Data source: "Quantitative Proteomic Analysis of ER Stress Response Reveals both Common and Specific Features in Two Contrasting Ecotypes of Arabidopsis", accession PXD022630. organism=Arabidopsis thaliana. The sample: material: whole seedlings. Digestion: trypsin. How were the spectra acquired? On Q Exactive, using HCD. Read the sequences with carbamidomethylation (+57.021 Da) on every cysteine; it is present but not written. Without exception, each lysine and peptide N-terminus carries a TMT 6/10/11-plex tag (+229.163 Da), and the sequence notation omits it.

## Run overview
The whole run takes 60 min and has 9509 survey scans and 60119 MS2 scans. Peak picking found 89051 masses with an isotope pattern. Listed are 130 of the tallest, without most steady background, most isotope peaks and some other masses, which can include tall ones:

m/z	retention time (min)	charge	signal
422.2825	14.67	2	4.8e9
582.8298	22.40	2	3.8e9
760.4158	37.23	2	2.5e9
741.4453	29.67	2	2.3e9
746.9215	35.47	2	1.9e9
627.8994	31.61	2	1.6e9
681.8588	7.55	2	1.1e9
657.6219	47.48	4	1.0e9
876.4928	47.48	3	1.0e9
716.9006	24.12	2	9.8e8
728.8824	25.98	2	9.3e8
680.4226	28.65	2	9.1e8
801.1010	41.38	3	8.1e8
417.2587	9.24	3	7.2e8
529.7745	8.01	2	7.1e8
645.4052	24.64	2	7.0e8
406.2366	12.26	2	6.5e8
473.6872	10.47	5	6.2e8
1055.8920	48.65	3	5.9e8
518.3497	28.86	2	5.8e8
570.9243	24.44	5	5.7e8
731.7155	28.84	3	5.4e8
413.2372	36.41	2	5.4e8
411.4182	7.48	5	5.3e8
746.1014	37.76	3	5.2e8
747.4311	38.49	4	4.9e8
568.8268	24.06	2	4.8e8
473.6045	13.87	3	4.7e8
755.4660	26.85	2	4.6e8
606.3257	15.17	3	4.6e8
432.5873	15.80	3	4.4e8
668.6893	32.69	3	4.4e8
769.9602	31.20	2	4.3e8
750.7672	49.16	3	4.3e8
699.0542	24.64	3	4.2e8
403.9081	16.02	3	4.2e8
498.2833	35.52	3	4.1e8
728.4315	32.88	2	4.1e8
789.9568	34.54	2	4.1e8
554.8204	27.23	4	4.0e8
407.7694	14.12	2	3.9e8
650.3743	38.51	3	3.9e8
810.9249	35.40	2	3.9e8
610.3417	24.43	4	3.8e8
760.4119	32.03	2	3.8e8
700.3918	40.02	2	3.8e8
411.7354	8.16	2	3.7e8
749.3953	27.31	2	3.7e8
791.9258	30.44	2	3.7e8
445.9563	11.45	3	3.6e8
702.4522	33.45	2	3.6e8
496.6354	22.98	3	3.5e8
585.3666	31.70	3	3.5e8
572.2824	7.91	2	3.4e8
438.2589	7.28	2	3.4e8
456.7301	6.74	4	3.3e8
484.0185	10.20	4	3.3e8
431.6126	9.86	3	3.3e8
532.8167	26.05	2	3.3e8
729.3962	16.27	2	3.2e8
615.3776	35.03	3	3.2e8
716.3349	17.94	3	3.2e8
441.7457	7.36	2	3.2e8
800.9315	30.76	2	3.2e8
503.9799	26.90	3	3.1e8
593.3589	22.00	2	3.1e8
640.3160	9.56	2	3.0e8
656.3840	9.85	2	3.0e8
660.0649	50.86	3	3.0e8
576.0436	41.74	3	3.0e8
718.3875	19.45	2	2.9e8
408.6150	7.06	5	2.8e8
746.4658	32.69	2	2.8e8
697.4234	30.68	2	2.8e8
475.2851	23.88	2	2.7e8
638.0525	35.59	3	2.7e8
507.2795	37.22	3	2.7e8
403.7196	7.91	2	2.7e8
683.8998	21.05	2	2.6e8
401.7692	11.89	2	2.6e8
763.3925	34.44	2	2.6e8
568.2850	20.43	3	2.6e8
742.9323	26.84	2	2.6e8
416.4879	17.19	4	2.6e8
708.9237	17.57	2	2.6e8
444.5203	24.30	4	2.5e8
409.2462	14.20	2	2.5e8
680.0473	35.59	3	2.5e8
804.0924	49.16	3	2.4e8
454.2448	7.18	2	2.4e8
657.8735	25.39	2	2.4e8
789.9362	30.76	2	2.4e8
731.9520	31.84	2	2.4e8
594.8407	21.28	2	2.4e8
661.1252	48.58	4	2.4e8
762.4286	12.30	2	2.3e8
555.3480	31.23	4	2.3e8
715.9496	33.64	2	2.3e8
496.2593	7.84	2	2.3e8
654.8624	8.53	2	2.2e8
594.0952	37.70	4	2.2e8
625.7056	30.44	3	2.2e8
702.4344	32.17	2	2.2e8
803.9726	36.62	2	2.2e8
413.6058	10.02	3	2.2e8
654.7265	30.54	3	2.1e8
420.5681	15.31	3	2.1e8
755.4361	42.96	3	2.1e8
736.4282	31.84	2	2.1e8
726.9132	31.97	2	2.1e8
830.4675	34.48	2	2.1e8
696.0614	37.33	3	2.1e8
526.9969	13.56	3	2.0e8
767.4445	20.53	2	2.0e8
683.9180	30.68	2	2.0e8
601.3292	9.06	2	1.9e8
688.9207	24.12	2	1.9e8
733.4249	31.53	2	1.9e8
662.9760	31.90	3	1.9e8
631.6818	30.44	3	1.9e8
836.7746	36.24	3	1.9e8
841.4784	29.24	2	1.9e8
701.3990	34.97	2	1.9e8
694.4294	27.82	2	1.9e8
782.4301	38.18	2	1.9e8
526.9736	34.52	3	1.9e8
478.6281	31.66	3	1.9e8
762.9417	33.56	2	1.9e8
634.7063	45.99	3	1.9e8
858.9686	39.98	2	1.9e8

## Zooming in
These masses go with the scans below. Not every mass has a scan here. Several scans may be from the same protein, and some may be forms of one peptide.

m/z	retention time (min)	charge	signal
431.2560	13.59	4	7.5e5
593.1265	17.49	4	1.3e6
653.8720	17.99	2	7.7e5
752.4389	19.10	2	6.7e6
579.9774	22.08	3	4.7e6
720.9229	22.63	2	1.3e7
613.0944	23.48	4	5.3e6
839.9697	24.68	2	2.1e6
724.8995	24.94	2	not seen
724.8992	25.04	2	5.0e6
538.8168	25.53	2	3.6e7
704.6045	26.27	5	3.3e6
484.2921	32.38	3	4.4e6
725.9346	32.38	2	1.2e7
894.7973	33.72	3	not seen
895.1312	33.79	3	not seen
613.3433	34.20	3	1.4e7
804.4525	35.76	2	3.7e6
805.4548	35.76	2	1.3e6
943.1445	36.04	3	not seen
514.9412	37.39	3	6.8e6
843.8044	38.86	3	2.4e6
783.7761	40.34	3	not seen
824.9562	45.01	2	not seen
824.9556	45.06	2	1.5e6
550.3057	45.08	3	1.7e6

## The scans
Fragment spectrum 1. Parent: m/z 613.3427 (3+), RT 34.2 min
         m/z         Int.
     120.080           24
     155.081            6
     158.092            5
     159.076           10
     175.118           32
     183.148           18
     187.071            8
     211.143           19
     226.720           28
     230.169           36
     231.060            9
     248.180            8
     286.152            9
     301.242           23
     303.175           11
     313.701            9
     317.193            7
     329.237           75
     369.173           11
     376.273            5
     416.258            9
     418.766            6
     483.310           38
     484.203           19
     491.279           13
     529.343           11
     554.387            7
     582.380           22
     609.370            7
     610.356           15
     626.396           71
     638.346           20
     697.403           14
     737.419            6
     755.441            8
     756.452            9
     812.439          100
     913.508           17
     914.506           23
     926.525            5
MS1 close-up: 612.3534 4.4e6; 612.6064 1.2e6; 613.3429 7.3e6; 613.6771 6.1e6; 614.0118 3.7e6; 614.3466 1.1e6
Marked peaks: 175.118 (y1 +R), 303.175 (y2 +Q), 416.258 (y3 +I), 529.343 (y4 +L), 626.396 (y5 +P), 313.701 (y5^2+), 755.441 (y6 +E), 913.508 (y8 +TG), 329.237 (b1 +V), 483.310 (b3 +PG), 582.380 (b4 +V), 697.403 (b5 +D), 812.439 (b6 +D), 158.092 (y1-17), 286.152 (y2-17), 609.370 (y5-17), 737.419 (y6-18), 301.242 (a1), 554.387 (a4), 155.081 (internal PG), 159.076 (internal TG), 183.148 (internal PL-28), 187.071 (internal GE), 211.143 (internal PL), 231.060 (internal DD), 369.173 (internal PGVD), 484.203 (internal PGVDD), 230.169 (whole tag)
Peptide: VPGVDDLTGEPLIQR - almost certain
Protein: Adenylate kinase 3 (ADK2, Q9FK35)

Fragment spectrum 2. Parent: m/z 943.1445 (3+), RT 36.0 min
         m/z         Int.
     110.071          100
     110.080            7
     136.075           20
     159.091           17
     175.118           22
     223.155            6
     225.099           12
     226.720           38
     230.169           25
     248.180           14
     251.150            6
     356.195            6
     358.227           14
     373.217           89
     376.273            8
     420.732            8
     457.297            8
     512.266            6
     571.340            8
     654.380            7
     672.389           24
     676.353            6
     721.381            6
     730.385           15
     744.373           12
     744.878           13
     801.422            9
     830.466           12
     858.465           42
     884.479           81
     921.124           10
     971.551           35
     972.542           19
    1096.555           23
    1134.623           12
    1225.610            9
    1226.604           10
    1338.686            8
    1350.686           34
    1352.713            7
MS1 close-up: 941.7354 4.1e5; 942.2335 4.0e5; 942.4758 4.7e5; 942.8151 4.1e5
Marked peaks: 175.118 (y1 +R), 373.217 (y3 +PT), 884.479 (y8), 1096.555 (y10 +PD), 1225.610 (y11 +E), 1338.686 (y12 +I), 358.227 (b1 +Q), 457.297 (b2 +V), 571.340 (b4 +GG), 672.389 (b5 +T), 858.465 (b6 +W), 971.551 (b7 +I), 1134.623 (b8 +Y), 1350.686 (b10 +TD), 744.373 (b11^2+ +H), 356.195 (y3-17), 654.380 (b5-18), 830.466 (a6), 223.155 (internal HI-28), 251.150 (internal HI), 512.266 (internal PLSVD), 110.071 (imm(H)), 136.075 (imm(Y)), 159.091 (imm(W)), 230.169 (whole tag), 744.878 (b11^2+ 13C), 972.542 (b7 13C), 1226.604 (y11 13C)
Peptide: QVGGTWIYTDHIEPDPLSVDPTR with an M+2 precursor - almost certain
Protein: Flavin-containing monooxygenase FMO GS-OX-like 4 (At1g62600, Q94BV5) (or a close relative)

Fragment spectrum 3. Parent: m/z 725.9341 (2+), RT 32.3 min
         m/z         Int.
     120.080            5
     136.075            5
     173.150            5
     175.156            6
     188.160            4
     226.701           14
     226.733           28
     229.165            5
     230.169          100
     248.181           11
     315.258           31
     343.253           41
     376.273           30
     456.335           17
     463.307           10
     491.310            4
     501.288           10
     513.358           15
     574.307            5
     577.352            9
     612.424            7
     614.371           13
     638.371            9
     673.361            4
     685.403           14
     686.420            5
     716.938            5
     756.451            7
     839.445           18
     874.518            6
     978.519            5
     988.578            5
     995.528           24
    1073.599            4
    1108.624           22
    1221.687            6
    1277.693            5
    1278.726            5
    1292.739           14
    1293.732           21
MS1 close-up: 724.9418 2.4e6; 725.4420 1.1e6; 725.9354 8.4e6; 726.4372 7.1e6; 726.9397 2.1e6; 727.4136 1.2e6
Marked peaks: 376.273 (y1 +K), 463.307 (y2 +S), 577.352 (y3 +N), 839.445 (y5 +DF), 995.528 (y7 +GV), 1108.624 (y8 +I), 343.253 (b1 +I), 456.335 (b2 +I), 513.358 (b3 +G), 612.424 (b4 +V), 874.518 (b6 +DF), 988.578 (b7 +N), 978.519 (y7-17), 315.258 (a1), 716.938 (prec-18^2+), 120.080 (imm(F)), 230.169 (whole tag)
Peptide: IIGVDFNSK - almost certain
Protein: Alcohol dehydrogenase class-P (ADH1, P06525)

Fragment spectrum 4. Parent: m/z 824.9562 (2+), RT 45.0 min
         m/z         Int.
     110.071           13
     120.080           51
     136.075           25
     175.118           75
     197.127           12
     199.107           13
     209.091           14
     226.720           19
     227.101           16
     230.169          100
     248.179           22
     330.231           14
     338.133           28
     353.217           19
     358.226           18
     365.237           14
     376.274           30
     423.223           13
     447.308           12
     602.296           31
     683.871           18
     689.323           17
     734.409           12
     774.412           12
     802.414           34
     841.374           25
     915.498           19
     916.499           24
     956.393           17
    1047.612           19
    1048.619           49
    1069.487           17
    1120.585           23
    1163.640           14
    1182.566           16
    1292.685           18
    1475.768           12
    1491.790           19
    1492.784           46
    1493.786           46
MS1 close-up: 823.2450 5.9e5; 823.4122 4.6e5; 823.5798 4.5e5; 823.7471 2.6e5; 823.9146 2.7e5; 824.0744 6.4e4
Marked peaks: 175.118 (y1 +R), 734.409 (y6), 1047.612 (y9 +SII), 358.226 (b1 +Q), 602.296 (b3 +ED), 689.323 (b4 +S), 802.414 (b5 +I), 915.498 (b6 +I), 330.231 (a1), 774.412 (a5), 120.080 (imm(F)), 230.169 (whole tag)
Peptide: QEDSIIFGLLER - almost certain
Protein: Chorismate mutase 1, chloroplastic (CM1, P42738)

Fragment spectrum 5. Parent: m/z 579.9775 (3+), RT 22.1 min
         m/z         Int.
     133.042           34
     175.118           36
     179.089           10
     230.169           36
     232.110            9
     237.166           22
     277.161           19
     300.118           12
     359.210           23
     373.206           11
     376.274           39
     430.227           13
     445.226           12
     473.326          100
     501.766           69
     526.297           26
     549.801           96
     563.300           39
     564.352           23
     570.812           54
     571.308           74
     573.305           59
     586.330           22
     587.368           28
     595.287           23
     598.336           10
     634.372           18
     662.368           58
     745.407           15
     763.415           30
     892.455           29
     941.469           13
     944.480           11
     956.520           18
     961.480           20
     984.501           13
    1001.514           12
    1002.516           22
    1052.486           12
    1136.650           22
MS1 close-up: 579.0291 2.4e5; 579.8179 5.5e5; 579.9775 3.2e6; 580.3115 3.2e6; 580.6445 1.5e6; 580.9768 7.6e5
Marked peaks: 376.274 (y1 +K), 473.326 (y2 +P), 237.166 (y2^2+), 587.368 (y3 +N), 359.210 (b1 +E), 563.300 (b3 +FG), 662.368 (b4 +V), 763.415 (b5 +T), 892.455 (b6 +E), 1052.486 (b7 +C), 745.407 (b5-18), 634.372 (a4), 133.042 (imm(C(cam))), 230.169 (whole tag)
Peptide: EFGVTECVNPK - almost certain
Protein: Alcohol dehydrogenase class-P (ADH1, P06525)

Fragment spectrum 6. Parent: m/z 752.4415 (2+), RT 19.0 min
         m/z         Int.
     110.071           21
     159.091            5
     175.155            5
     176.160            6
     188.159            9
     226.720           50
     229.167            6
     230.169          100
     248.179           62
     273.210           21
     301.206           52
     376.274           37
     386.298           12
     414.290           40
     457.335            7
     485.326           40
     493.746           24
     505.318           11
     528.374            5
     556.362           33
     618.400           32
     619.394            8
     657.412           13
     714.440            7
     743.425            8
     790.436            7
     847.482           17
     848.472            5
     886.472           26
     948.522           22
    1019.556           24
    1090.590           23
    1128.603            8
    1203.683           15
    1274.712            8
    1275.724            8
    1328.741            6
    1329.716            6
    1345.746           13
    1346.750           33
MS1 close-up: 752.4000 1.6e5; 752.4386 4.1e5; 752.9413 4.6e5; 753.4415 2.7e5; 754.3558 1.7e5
Marked peaks: 376.274 (y1 +K), 505.318 (y2 +E), 618.400 (y3 +L), 790.436 (y5 +GD), 847.482 (y6 +G), 948.522 (y7 +T), 1019.556 (y8 +A), 1090.590 (y9 +A), 1203.683 (y10 +L), 301.206 (b1 +A), 414.290 (b2 +L), 485.326 (b3 +A), 556.362 (b4 +A), 657.412 (b5 +T), 714.440 (b6 +G), 886.472 (b8 +GD), 1128.603 (b10 +LE), 273.210 (a1), 386.298 (a2), 457.335 (a3), 528.374 (a4), 743.425 (prec-18^2+), 230.169 (whole tag), 619.394 (y3 13C), 848.472 (y6 13C)
Peptide: ALAATGGDLEK - almost certain
Protein: Polyprotein of EF-Ts, chloroplastic (PETs, Q9SZD6)

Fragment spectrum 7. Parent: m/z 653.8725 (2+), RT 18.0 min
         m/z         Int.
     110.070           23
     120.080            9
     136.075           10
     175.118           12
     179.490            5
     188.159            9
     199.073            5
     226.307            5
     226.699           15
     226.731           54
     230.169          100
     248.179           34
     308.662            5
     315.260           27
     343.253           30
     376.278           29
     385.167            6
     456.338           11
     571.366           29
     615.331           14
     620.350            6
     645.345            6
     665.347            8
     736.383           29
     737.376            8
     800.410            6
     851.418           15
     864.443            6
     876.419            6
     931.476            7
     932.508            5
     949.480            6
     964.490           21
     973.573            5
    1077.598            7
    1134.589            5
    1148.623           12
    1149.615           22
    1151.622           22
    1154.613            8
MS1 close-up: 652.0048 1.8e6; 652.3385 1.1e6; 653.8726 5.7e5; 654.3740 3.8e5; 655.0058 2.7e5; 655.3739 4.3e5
Marked peaks: 376.278 (y1 +K), 665.347 (y3 +CE), 736.383 (y4 +A), 851.418 (y5 +D), 964.490 (y6 +I), 343.253 (b1 +I), 456.338 (b2 +I), 571.366 (b3 +D), 931.476 (b6 +ACE), 315.260 (a1), 230.169 (whole tag), 737.376 (y4 13C)
Peptide: IIDACEK - highly likely
Protein: Amidophosphoribosyltransferase 1, chloroplastic (ASE1, Q9SI61)

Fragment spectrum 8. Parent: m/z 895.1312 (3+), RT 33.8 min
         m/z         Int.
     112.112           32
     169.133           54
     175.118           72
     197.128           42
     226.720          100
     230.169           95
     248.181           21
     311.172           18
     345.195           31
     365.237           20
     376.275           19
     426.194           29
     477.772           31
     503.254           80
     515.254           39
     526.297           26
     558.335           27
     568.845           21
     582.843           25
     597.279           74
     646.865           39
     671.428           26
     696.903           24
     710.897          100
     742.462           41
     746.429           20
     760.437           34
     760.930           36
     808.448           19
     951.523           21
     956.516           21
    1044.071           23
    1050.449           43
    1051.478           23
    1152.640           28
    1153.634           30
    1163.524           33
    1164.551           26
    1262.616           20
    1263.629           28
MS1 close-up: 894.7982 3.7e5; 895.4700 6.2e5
Marked peaks: 175.118 (y1 +R), 503.254 (y5), 1050.449 (y10), 1163.524 (y11 +I), 345.195 (b1 +D), 597.279 (b3 +HD), 477.772 (b4^2+ +K), 526.297 (b5^2+ +P), 582.843 (b6^2+ +I), 646.865 (b7^2+ +Q), 710.897 (b8^2+ +Q), 760.437 (b9^2+ +V), 230.169 (whole tag), 760.930 (b9^2+ 13C)
Peptide: DHDKPIQQVIAEMTDGGVDR with an M+1 precursor - almost certain
Protein: Alcohol dehydrogenase class-P (ADH1, P06525)

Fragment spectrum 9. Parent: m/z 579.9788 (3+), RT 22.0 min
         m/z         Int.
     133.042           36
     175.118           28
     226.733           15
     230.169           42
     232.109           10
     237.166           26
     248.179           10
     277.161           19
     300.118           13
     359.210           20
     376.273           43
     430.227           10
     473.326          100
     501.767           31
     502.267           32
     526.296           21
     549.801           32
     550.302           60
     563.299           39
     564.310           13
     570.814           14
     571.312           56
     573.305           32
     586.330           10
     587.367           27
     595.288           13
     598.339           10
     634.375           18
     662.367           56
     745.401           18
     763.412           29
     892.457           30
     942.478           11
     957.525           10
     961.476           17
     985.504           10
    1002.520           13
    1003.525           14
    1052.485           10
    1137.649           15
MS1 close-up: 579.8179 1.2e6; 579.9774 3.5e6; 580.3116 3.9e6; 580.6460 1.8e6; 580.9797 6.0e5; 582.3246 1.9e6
The same precursor as scan 5 and at about the same time. Recurring here: scan 5's b4, b5, b6, b7, y1, y2, y2^2+ and y3.
Marked peaks: 376.273 (y1 +K), 473.326 (y2 +P), 237.166 (y2^2+), 587.367 (y3 +N), 359.210 (b1 +E), 563.299 (b3 +FG), 662.367 (b4 +V), 763.412 (b5 +T), 892.457 (b6 +E), 1052.485 (b7 +C), 745.401 (b5-18), 634.375 (a4), 133.042 (imm(C(cam))), 230.169 (whole tag), 564.310 (b3 13C)
Peptide: EFGVTECVNPK - almost certain
Protein: Alcohol dehydrogenase class-P (ADH1, P06525)

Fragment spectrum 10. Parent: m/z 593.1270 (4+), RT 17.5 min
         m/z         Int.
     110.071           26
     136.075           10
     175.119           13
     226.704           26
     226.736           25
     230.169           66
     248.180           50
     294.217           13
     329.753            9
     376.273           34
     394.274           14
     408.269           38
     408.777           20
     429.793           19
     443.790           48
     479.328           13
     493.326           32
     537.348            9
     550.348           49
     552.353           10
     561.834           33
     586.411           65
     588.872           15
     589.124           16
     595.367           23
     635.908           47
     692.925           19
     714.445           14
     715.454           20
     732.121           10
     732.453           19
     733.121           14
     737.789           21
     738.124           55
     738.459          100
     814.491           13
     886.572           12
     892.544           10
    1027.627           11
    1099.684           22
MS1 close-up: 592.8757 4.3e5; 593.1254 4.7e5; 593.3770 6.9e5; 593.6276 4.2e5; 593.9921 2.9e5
Marked peaks: 376.273 (y1 +K), 586.411 (y3 +PL), 715.454 (y4 +E), 635.908 (y7^2+ +PTK), 692.925 (y8^2+ +N), 294.217 (b1^2+ +K), 408.269 (b3^2+ +VE), 886.572 (b4 +A), 443.790 (b4^2+), 493.326 (b5^2+ +V), 1099.684 (b6 +N), 550.348 (b6^2+), 552.353 (b9^3+ +PTK), 892.544 (b10^2+ +E), 595.367 (b10^3+), 588.872 (prec-17^4+), 230.169 (whole tag), 408.777 (b3^2+ 13C), 589.124 (prec-17^4+ 13C)
Peptide: KVEAVNPTKEPLK - almost certain
Protein: Probable plastid-lipid-associated protein 4, chloroplastic (PAP4, Q9LU85) (or a close relative)

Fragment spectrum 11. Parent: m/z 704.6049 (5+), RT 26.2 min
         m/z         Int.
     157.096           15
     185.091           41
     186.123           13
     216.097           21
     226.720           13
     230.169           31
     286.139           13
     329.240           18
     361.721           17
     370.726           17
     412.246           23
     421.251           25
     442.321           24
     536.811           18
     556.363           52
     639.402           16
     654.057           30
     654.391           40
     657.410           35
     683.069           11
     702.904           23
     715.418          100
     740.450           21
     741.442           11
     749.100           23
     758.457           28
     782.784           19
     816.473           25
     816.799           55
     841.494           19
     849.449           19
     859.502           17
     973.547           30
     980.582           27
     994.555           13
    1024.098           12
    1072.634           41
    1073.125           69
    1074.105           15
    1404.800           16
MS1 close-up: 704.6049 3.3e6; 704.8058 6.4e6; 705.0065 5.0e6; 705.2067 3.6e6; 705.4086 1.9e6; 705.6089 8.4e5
Marked peaks: no assignments
Peptide: unassigned

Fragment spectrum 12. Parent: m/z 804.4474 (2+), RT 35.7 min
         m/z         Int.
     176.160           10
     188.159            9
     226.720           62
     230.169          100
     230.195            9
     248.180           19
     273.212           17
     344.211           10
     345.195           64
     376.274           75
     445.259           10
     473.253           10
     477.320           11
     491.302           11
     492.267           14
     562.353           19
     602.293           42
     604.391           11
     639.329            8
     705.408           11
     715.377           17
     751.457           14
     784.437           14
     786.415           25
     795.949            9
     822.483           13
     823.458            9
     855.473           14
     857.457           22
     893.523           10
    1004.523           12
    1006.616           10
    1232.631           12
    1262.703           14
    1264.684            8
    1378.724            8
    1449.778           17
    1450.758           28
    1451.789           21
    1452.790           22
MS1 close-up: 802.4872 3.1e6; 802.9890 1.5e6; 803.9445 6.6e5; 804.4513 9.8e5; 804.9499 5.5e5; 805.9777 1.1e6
Marked peaks: 376.274 (y1 +K), 491.302 (y2 +D), 604.391 (y3 +L), 751.457 (y4 +F), 822.483 (y5 +A), 893.523 (y6 +A), 1006.616 (y7 +I), 1264.684 (y9 +EE), 344.211 (b1 +N), 473.253 (b2 +E), 602.293 (b3 +E), 715.377 (b4 +I), 786.415 (b5 +A), 857.457 (b6 +A), 1004.523 (b7 +F), 1232.631 (b9 +LD), 445.259 (a2), 795.949 (prec-17^2+), 230.169 (whole tag)
Peptide: NEEIAAFLDK - highly likely
Protein: Polyprotein of EF-Ts, chloroplastic (PETs, Q9SZD6)

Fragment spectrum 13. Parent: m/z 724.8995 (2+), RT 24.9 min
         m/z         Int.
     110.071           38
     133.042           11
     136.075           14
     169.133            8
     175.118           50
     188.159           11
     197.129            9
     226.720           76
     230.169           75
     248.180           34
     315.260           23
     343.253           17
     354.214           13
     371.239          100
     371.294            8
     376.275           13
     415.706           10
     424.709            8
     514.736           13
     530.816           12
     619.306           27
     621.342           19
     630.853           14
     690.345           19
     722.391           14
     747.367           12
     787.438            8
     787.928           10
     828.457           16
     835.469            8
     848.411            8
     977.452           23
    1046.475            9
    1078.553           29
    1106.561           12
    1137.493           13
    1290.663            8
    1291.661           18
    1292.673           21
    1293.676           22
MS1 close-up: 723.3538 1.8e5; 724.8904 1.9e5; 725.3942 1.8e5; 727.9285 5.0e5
Marked peaks: 175.118 (y1 +R), 371.239 (y3 +PV), 828.457 (y7), 1106.561 (y9 +YD), 343.253 (b1 +I), 621.342 (b3 +YD), 722.391 (b4 +T), 835.469 (b5 +L), 1078.553 (b7 +QD), 354.214 (y3-17), 315.260 (a1), 136.075 (imm(Y)), 230.169 (whole tag)
Peptide: IYDTLQDPVR - almost certain
Protein: CTP synthase (C24_LOCUS12424, A0A5S9XBQ0)

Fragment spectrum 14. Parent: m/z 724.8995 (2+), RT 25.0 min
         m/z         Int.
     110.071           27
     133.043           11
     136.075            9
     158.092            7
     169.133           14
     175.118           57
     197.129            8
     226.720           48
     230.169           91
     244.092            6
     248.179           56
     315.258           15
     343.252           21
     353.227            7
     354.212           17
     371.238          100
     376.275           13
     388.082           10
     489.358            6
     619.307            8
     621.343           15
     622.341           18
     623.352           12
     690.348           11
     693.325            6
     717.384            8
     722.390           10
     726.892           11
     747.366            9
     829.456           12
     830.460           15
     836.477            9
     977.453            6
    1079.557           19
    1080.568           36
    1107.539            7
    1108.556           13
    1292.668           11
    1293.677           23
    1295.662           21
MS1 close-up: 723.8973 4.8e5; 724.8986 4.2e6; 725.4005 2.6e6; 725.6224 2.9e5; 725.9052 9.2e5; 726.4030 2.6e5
Same precursor as scan 13 and at about the same time. The peaks in common include scan 13's b1, b3, b4, y1 and y3.
Marked peaks: 175.118 (y1 +R), 371.238 (y3 +PV), 343.252 (b1 +I), 621.343 (b3 +YD), 722.390 (b4 +T), 158.092 (y1-17), 353.227 (y3-18), 354.212 (y3-17), 315.258 (a1), 136.075 (imm(Y)), 230.169 (whole tag)
Peptide: IYDTLQDPVR - almost certain
Protein: CTP synthase (C24_LOCUS12424, A0A5S9XBQ0)

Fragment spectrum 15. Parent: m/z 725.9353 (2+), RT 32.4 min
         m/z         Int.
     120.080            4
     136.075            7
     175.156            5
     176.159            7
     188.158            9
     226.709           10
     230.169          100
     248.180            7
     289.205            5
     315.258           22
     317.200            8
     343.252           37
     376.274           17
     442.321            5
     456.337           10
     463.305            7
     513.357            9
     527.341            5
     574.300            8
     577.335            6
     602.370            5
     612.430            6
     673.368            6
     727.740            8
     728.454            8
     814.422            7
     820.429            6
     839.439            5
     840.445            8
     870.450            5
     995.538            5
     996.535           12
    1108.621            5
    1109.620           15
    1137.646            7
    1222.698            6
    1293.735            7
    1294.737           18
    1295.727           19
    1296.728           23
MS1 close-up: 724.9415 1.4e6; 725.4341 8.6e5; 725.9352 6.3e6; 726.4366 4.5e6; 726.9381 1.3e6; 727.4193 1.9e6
The same precursor as scan 3 and at about the same time. Shared peaks include that scan's b2, b3, b4, y1, y2, y5, y7 and y8.
Marked peaks: 376.274 (y1 +K), 463.305 (y2 +S), 839.439 (y5 +DFN), 995.538 (y7 +GV), 1108.621 (y8 +I), 343.252 (b1 +I), 456.337 (b2 +I), 513.357 (b3 +G), 612.430 (b4 +V), 315.258 (a1), 120.080 (imm(F)), 230.169 (whole tag)
Peptide: IIGVDFNSK - almost certain
Protein: Alcohol dehydrogenase class-P (ADH1, P06525)

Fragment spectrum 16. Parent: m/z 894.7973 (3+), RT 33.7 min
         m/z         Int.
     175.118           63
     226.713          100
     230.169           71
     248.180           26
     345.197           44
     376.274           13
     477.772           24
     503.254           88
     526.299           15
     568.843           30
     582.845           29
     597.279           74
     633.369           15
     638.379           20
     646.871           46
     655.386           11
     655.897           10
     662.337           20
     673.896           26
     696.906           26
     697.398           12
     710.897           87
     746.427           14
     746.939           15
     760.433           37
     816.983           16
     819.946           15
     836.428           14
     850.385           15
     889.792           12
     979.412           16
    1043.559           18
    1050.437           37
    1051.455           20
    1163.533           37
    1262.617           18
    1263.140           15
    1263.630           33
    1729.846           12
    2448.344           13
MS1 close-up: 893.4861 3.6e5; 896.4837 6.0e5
Marked peaks: 175.118 (y1 +R), 503.254 (y5), 850.385 (y8 +MTD), 979.412 (y9 +E), 1050.437 (y10 +A), 1163.533 (y11 +I), 1262.617 (y12 +V), 1043.559 (y17^2+), 345.197 (b1 +D), 597.279 (b3 +HD), 477.772 (b4^2+ +K), 526.299 (b5^2+ +P), 582.845 (b6^2+ +I), 646.871 (b7^2+ +Q), 710.897 (b8^2+ +Q), 760.433 (b9^2+ +V), 816.983 (b10^2+ +I), 230.169 (whole tag), 1051.455 (y10 13C)
Peptide: DHDKPIQQVIAEMTDGGVDR - almost certain
Protein: Alcohol dehydrogenase class-P (ADH1, P06525)

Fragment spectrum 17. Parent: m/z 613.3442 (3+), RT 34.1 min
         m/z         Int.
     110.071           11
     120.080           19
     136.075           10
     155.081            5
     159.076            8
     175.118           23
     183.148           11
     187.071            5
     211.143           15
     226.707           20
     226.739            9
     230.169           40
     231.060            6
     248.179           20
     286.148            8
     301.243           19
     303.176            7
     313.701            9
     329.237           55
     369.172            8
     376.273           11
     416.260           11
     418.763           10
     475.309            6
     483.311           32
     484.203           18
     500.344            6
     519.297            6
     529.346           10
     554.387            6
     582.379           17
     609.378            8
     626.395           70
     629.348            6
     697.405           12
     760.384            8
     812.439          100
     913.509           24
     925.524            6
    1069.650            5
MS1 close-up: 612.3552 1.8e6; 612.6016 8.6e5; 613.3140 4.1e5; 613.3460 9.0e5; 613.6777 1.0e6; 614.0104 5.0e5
The same precursor as scan 1 and at about the same time. Shared peaks include that scan's b6, y1, y2, y3, y4, y5, y5^2+ and y8.
Marked peaks: 175.118 (y1 +R), 303.176 (y2 +Q), 416.260 (y3 +I), 529.346 (y4 +L), 626.395 (y5 +P), 313.701 (y5^2+), 913.509 (y8 +TGE), 329.237 (b1 +V), 483.311 (b3 +PG), 582.379 (b4 +V), 697.405 (b5 +D), 812.439 (b6 +D), 925.524 (b7 +L), 286.148 (y2-17), 301.243 (a1), 554.387 (a4), 155.081 (internal PG), 159.076 (internal TG), 183.148 (internal PL-28), 187.071 (internal GE), 211.143 (internal PL), 231.060 (internal DD), 369.172 (internal PGVD), 484.203 (internal PGVDD), 230.169 (whole tag)
Peptide: VPGVDDLTGEPLIQR - almost certain
Protein: Adenylate kinase 3 (ADK2, Q9FK35)

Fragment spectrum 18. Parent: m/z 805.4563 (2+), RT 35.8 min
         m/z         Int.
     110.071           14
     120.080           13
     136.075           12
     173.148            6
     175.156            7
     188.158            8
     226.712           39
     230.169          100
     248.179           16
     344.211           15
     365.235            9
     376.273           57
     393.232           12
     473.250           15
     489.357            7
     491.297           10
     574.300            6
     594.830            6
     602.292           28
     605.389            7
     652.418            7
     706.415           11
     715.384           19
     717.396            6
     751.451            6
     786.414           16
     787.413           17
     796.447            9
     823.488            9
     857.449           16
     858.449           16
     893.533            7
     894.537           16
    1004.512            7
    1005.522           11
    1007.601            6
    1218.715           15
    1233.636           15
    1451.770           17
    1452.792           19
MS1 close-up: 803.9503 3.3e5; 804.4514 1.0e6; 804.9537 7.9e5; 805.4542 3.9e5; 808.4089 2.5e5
Marked peaks: 376.273 (y1 +K), 491.297 (y2 +D), 751.451 (y4 +FL), 893.533 (y6 +AA), 344.211 (b1 +N), 473.250 (b2 +E), 602.292 (b3 +E), 715.384 (b4 +I), 786.414 (b5 +A), 857.449 (b6 +A), 1004.512 (b7 +F), 574.300 (a3), 120.080 (imm(F)), 230.169 (whole tag), 787.413 (b5 13C), 858.449 (b6 13C), 894.537 (y6 13C), 1005.522 (b7 13C)
Peptide: NEEIAAFLDK with an M+2 precursor - almost certain
Protein: Polyprotein of EF-Ts, chloroplastic (PETs, Q9SZD6)

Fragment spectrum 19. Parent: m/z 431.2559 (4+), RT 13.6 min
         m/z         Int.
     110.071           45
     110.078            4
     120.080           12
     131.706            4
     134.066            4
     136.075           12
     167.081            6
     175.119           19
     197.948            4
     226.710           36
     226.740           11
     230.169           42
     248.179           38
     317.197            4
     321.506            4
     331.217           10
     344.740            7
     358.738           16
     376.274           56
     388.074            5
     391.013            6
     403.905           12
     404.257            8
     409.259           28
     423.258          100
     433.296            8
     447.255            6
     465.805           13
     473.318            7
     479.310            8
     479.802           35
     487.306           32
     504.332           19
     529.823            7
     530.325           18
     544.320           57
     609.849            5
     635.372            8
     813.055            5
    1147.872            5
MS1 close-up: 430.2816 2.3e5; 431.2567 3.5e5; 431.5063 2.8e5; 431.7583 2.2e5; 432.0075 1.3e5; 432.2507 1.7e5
Marked peaks: 376.274 (y1 +K), 504.332 (y2 +Q), 635.372 (y3 +M), 358.738 (b2^2+ +EK), 423.258 (b3^2+ +E), 479.802 (b4^2+ +I), 544.320 (b5^2+ +E), 609.849 (b6^2+ +M), 487.306 (y2-17), 331.217 (a1), 230.169 (whole tag)
Peptide: EKEIEMQK - highly likely
Protein: Polyprotein of EF-Ts, chloroplastic (PETs, Q9SZD6)

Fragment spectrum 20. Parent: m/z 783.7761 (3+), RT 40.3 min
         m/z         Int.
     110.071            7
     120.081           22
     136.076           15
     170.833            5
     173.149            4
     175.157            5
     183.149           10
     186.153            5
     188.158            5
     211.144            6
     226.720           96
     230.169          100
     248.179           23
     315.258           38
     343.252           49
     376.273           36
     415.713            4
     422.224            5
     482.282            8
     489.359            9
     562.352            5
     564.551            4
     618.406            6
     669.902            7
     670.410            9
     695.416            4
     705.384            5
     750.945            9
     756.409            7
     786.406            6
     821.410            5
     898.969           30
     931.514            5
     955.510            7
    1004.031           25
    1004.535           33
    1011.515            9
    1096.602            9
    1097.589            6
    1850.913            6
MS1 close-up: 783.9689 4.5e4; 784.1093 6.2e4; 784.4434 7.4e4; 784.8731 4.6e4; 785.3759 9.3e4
Marked peaks: 376.273 (y1 +K), 489.359 (y2 +I), 618.406 (y3 +E), 1011.515 (y6 +MMM), 898.969 (y11^2+), 955.510 (y12^2+ +L), 1004.031 (y13^2+ +P), 343.252 (b1 +I), 669.902 (b8^2+), 315.258 (a1), 786.406 (internal PSKED), 230.169 (whole tag), 670.410 (b8^2+ 13C), 1004.535 (y13^2+ 13C)
Peptide: IPLPSKEDMMMEIK - highly likely
Protein: Flavin-containing monooxygenase FMO GS-OX-like 4 (At1g62600, Q94BV5)

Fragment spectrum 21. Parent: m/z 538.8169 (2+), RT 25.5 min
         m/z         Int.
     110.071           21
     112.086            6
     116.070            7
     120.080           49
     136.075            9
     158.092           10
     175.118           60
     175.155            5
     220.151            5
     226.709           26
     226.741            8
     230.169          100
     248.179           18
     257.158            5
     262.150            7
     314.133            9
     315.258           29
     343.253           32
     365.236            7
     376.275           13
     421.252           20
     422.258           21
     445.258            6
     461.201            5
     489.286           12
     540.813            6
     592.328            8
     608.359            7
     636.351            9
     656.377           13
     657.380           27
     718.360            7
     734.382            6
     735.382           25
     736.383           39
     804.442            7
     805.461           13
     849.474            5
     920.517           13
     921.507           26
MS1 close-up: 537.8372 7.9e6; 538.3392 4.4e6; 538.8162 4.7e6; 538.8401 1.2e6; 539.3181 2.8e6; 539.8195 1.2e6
Marked peaks: no assignments
Peptide: none found

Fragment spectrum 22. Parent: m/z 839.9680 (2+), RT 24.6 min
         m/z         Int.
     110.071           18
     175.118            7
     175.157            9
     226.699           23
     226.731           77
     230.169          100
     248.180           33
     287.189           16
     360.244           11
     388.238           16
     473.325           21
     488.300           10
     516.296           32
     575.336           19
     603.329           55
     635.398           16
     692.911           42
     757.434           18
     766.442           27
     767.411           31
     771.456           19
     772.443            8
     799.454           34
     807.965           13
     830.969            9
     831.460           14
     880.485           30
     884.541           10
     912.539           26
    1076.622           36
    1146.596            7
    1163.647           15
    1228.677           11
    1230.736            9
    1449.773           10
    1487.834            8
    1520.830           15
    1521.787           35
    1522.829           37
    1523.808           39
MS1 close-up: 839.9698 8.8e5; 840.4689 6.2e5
Marked peaks: 767.411 (y4), 880.485 (y5 +I), 1076.622 (y7 +PV), 1163.647 (y8 +S), 287.189 (b1 +G), 388.238 (b2 +T), 516.296 (b3 +Q), 603.329 (b4 +S), 799.454 (b6 +PV), 912.539 (b7 +I), 635.398 (b8^2+ +K), 692.911 (b9^2+ +D), 757.434 (b10^2+ +E), 360.244 (a2), 488.300 (a3), 575.336 (a4), 771.456 (a6), 884.541 (a7), 830.969 (prec-18^2+), 831.460 (prec-17^2+), 230.169 (whole tag)
Peptide: GTQSPVIKDEF - almost certain
Protein: Adenylate kinase 3 (ADK2, Q9FK35)

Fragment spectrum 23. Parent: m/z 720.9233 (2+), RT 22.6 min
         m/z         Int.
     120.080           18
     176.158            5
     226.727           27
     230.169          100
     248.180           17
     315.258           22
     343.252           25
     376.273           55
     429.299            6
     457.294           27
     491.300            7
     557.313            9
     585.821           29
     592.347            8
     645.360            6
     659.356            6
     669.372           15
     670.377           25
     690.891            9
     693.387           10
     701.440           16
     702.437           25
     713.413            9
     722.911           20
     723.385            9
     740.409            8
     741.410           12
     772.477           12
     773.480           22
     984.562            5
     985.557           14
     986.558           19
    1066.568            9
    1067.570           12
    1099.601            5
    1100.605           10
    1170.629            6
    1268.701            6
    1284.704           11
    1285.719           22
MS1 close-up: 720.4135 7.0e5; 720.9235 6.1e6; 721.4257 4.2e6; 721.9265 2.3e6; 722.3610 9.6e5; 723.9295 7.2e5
Marked peaks: 376.273 (y1 +K), 491.300 (y2 +D), 701.440 (y4 +PL), 772.477 (y5 +A), 343.252 (b1 +I), 457.294 (b2 +N), 669.372 (b4 +PD), 740.409 (b5 +A), 723.385 (b5-17), 315.258 (a1), 429.299 (a2), 230.169 (whole tag)
Peptide: INPDAPLDK - almost certain
Protein: Alcohol dehydrogenase class-P (ADH1, P06525)

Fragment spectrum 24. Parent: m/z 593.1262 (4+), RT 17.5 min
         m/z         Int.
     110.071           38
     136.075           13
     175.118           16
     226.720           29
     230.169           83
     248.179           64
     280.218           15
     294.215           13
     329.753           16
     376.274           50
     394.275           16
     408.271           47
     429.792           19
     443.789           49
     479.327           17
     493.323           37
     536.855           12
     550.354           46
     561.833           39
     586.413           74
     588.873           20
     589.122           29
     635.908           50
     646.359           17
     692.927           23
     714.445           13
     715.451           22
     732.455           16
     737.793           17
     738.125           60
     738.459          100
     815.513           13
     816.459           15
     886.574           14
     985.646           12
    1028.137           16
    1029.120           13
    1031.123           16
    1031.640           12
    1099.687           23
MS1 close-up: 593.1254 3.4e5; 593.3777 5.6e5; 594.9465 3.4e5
The same precursor as scan 10 and at about the same time. Shared peaks include scan 10's b5^2+, b6, b6^2+, y1, y3, y4, y7^2+ and y8^2+.
Marked peaks: 376.274 (y1 +K), 586.413 (y3 +PL), 715.451 (y4 +E), 536.855 (y5^2+ +K), 635.908 (y7^2+ +PT), 692.927 (y8^2+ +N), 294.215 (b1^2+ +K), 408.271 (b3^2+ +VE), 886.574 (b4 +A), 443.789 (b4^2+), 985.646 (b5 +V), 493.323 (b5^2+), 1099.687 (b6 +N), 550.354 (b6^2+), 588.873 (prec-17^4+), 230.169 (whole tag), 589.122 (prec-17^4+ 13C)
Peptide: KVEAVNPTKEPLK - almost certain
Protein: Probable plastid-lipid-associated protein 4, chloroplastic (PAP4, Q9LU85) (or a close relative)

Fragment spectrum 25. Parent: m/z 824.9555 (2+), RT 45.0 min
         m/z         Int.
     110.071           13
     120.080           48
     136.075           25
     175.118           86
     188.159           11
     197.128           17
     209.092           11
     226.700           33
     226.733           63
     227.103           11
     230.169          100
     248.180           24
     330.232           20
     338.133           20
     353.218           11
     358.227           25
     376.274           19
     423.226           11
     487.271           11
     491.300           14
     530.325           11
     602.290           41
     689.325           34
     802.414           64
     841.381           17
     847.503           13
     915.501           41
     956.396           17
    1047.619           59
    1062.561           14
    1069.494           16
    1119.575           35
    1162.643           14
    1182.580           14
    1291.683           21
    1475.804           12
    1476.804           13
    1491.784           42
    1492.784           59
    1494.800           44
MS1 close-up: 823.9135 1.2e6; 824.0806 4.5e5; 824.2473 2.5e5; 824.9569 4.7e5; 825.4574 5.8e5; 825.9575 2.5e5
Same precursor as scan 4 and at about the same time. Shared peaks include that scan's b1, b3, b4, b5, b6, y1 and y9.
Marked peaks: 175.118 (y1 +R), 530.325 (y4 +LLE), 847.503 (y7 +IFG), 1047.619 (y9 +SI), 1162.643 (y10 +D), 1291.683 (y11 +E), 358.227 (b1 +Q), 487.271 (b2 +E), 602.290 (b3 +D), 689.325 (b4 +S), 802.414 (b5 +I), 915.501 (b6 +I), 1062.561 (b7 +F), 1119.575 (b8 +G), 330.232 (a1), 120.080 (imm(F)), 230.169 (whole tag)
Peptide: QEDSIIFGLLER - almost certain
Protein: Chorismate mutase 1, chloroplastic (CM1, P42738)

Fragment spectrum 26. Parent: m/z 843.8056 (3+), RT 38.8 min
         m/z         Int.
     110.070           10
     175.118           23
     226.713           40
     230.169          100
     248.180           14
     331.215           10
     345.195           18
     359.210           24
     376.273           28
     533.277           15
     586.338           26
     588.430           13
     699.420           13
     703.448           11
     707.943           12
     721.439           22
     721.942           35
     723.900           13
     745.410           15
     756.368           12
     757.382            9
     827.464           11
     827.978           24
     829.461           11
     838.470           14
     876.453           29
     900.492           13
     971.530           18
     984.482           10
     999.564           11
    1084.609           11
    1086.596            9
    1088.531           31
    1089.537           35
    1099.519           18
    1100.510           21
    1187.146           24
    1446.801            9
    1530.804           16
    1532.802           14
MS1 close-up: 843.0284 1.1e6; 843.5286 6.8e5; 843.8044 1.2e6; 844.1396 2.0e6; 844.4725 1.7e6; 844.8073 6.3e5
Marked peaks: 175.118 (y1 +R), 533.277 (y4 +WTA), 876.453 (y7 +LTE), 1088.531 (y9 +PD), 359.210 (b1 +E), 586.338 (b3 +LN), 699.420 (b4 +L), 900.492 (b6 +SN), 971.530 (b7 +A), 1084.609 (b8 +I), 721.439 (b9^2+ +K), 331.215 (a1), 230.169 (whole tag), 721.942 (b9^2+ 13C), 1089.537 (y9 13C)
Peptide: ELNLSNAIKPDLTEWTAR - almost certain
Protein: CTP synthase (C24_LOCUS12424, A0A5S9XBQ0)

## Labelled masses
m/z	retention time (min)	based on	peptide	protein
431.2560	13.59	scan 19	EKEIEMQK	PETs
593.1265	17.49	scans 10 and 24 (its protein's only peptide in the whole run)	KVEAVNPTKEPLK	PAP4 (or a close relative) (rests on one peptide)
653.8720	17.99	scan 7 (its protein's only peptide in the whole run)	IIDACEK	ASE1 (rests on one peptide)
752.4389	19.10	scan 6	ALAATGGDLEK	PETs
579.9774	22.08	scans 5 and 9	EFGVTECVNPK	ADH1
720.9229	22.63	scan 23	INPDAPLDK	ADH1
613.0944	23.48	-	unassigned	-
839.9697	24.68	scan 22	GTQSPVIKDEF	ADK2
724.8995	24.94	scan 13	IYDTLQDPVR	CTP synthase (A0A5S9XBQ0)
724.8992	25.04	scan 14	IYDTLQDPVR	CTP synthase (A0A5S9XBQ0)
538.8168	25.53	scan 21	unassigned	-
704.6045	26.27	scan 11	unassigned	-
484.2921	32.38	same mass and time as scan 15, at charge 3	IIGVDFNSK	ADH1
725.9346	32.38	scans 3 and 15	IIGVDFNSK	ADH1
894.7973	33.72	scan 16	DHDKPIQQVIAEMTDGGVDR	ADH1
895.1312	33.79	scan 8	DHDKPIQQVIAEMTDGGVDR with an M+1 precursor	ADH1
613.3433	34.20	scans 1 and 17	VPGVDDLTGEPLIQR	ADK2
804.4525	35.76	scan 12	NEEIAAFLDK	PETs
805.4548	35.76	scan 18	NEEIAAFLDK with an M+2 precursor	PETs
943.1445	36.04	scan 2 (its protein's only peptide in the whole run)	QVGGTWIYTDHIEPDPLSVDPTR with an M+2 precursor	At1g62600 (or a close relative) (rests on one peptide)
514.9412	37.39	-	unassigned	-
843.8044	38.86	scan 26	ELNLSNAIKPDLTEWTAR	CTP synthase (A0A5S9XBQ0)
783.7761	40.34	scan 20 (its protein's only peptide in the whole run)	IPLPSKEDMMMEIK	At1g62600 (rests on one peptide)
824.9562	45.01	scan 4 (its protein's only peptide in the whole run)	QEDSIIFGLLER	CM1 (rests on one peptide)
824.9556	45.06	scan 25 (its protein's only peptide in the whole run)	QEDSIIFGLLER	CM1 (rests on one peptide)
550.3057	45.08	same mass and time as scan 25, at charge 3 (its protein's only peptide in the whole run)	QEDSIIFGLLER	CM1 (rests on one peptide)

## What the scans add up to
- Scans 1, 17 and 22: 2 peptides of Adenylate kinase 3 (ADK2, Q9FK35). These scans cover residues 48-58 and 180-194 of its 248 residues.
- Scans 2 and 20: 2 peptides of Flavin-containing monooxygenase FMO GS-OX-like 4 (At1g62600, Q94BV5). These scans cover residues 44-66 and 357-370 of its 452 residues. 1 of the peptides could also come from a close relative.
- Scans 3, 5, 8, 9, 15, 16 and 23: 4 peptides of Alcohol dehydrogenase class-P (ADH1, P06525). These scans cover residues 163-171, 222-230 and 237-267 of its 379 residues.
- Scans 6, 12, 18 and 19: 3 peptides of Polyprotein of EF-Ts, chloroplastic (PETs, Q9SZD6). These scans cover residues 348-357, 638-645 and 779-789 of its 953 residues.
- Scans 13, 14 and 26: 2 peptides of CTP synthase (C24_LOCUS12424, A0A5S9XBQ0). These scans cover residues 282-299 and 302-311 of its 604 residues.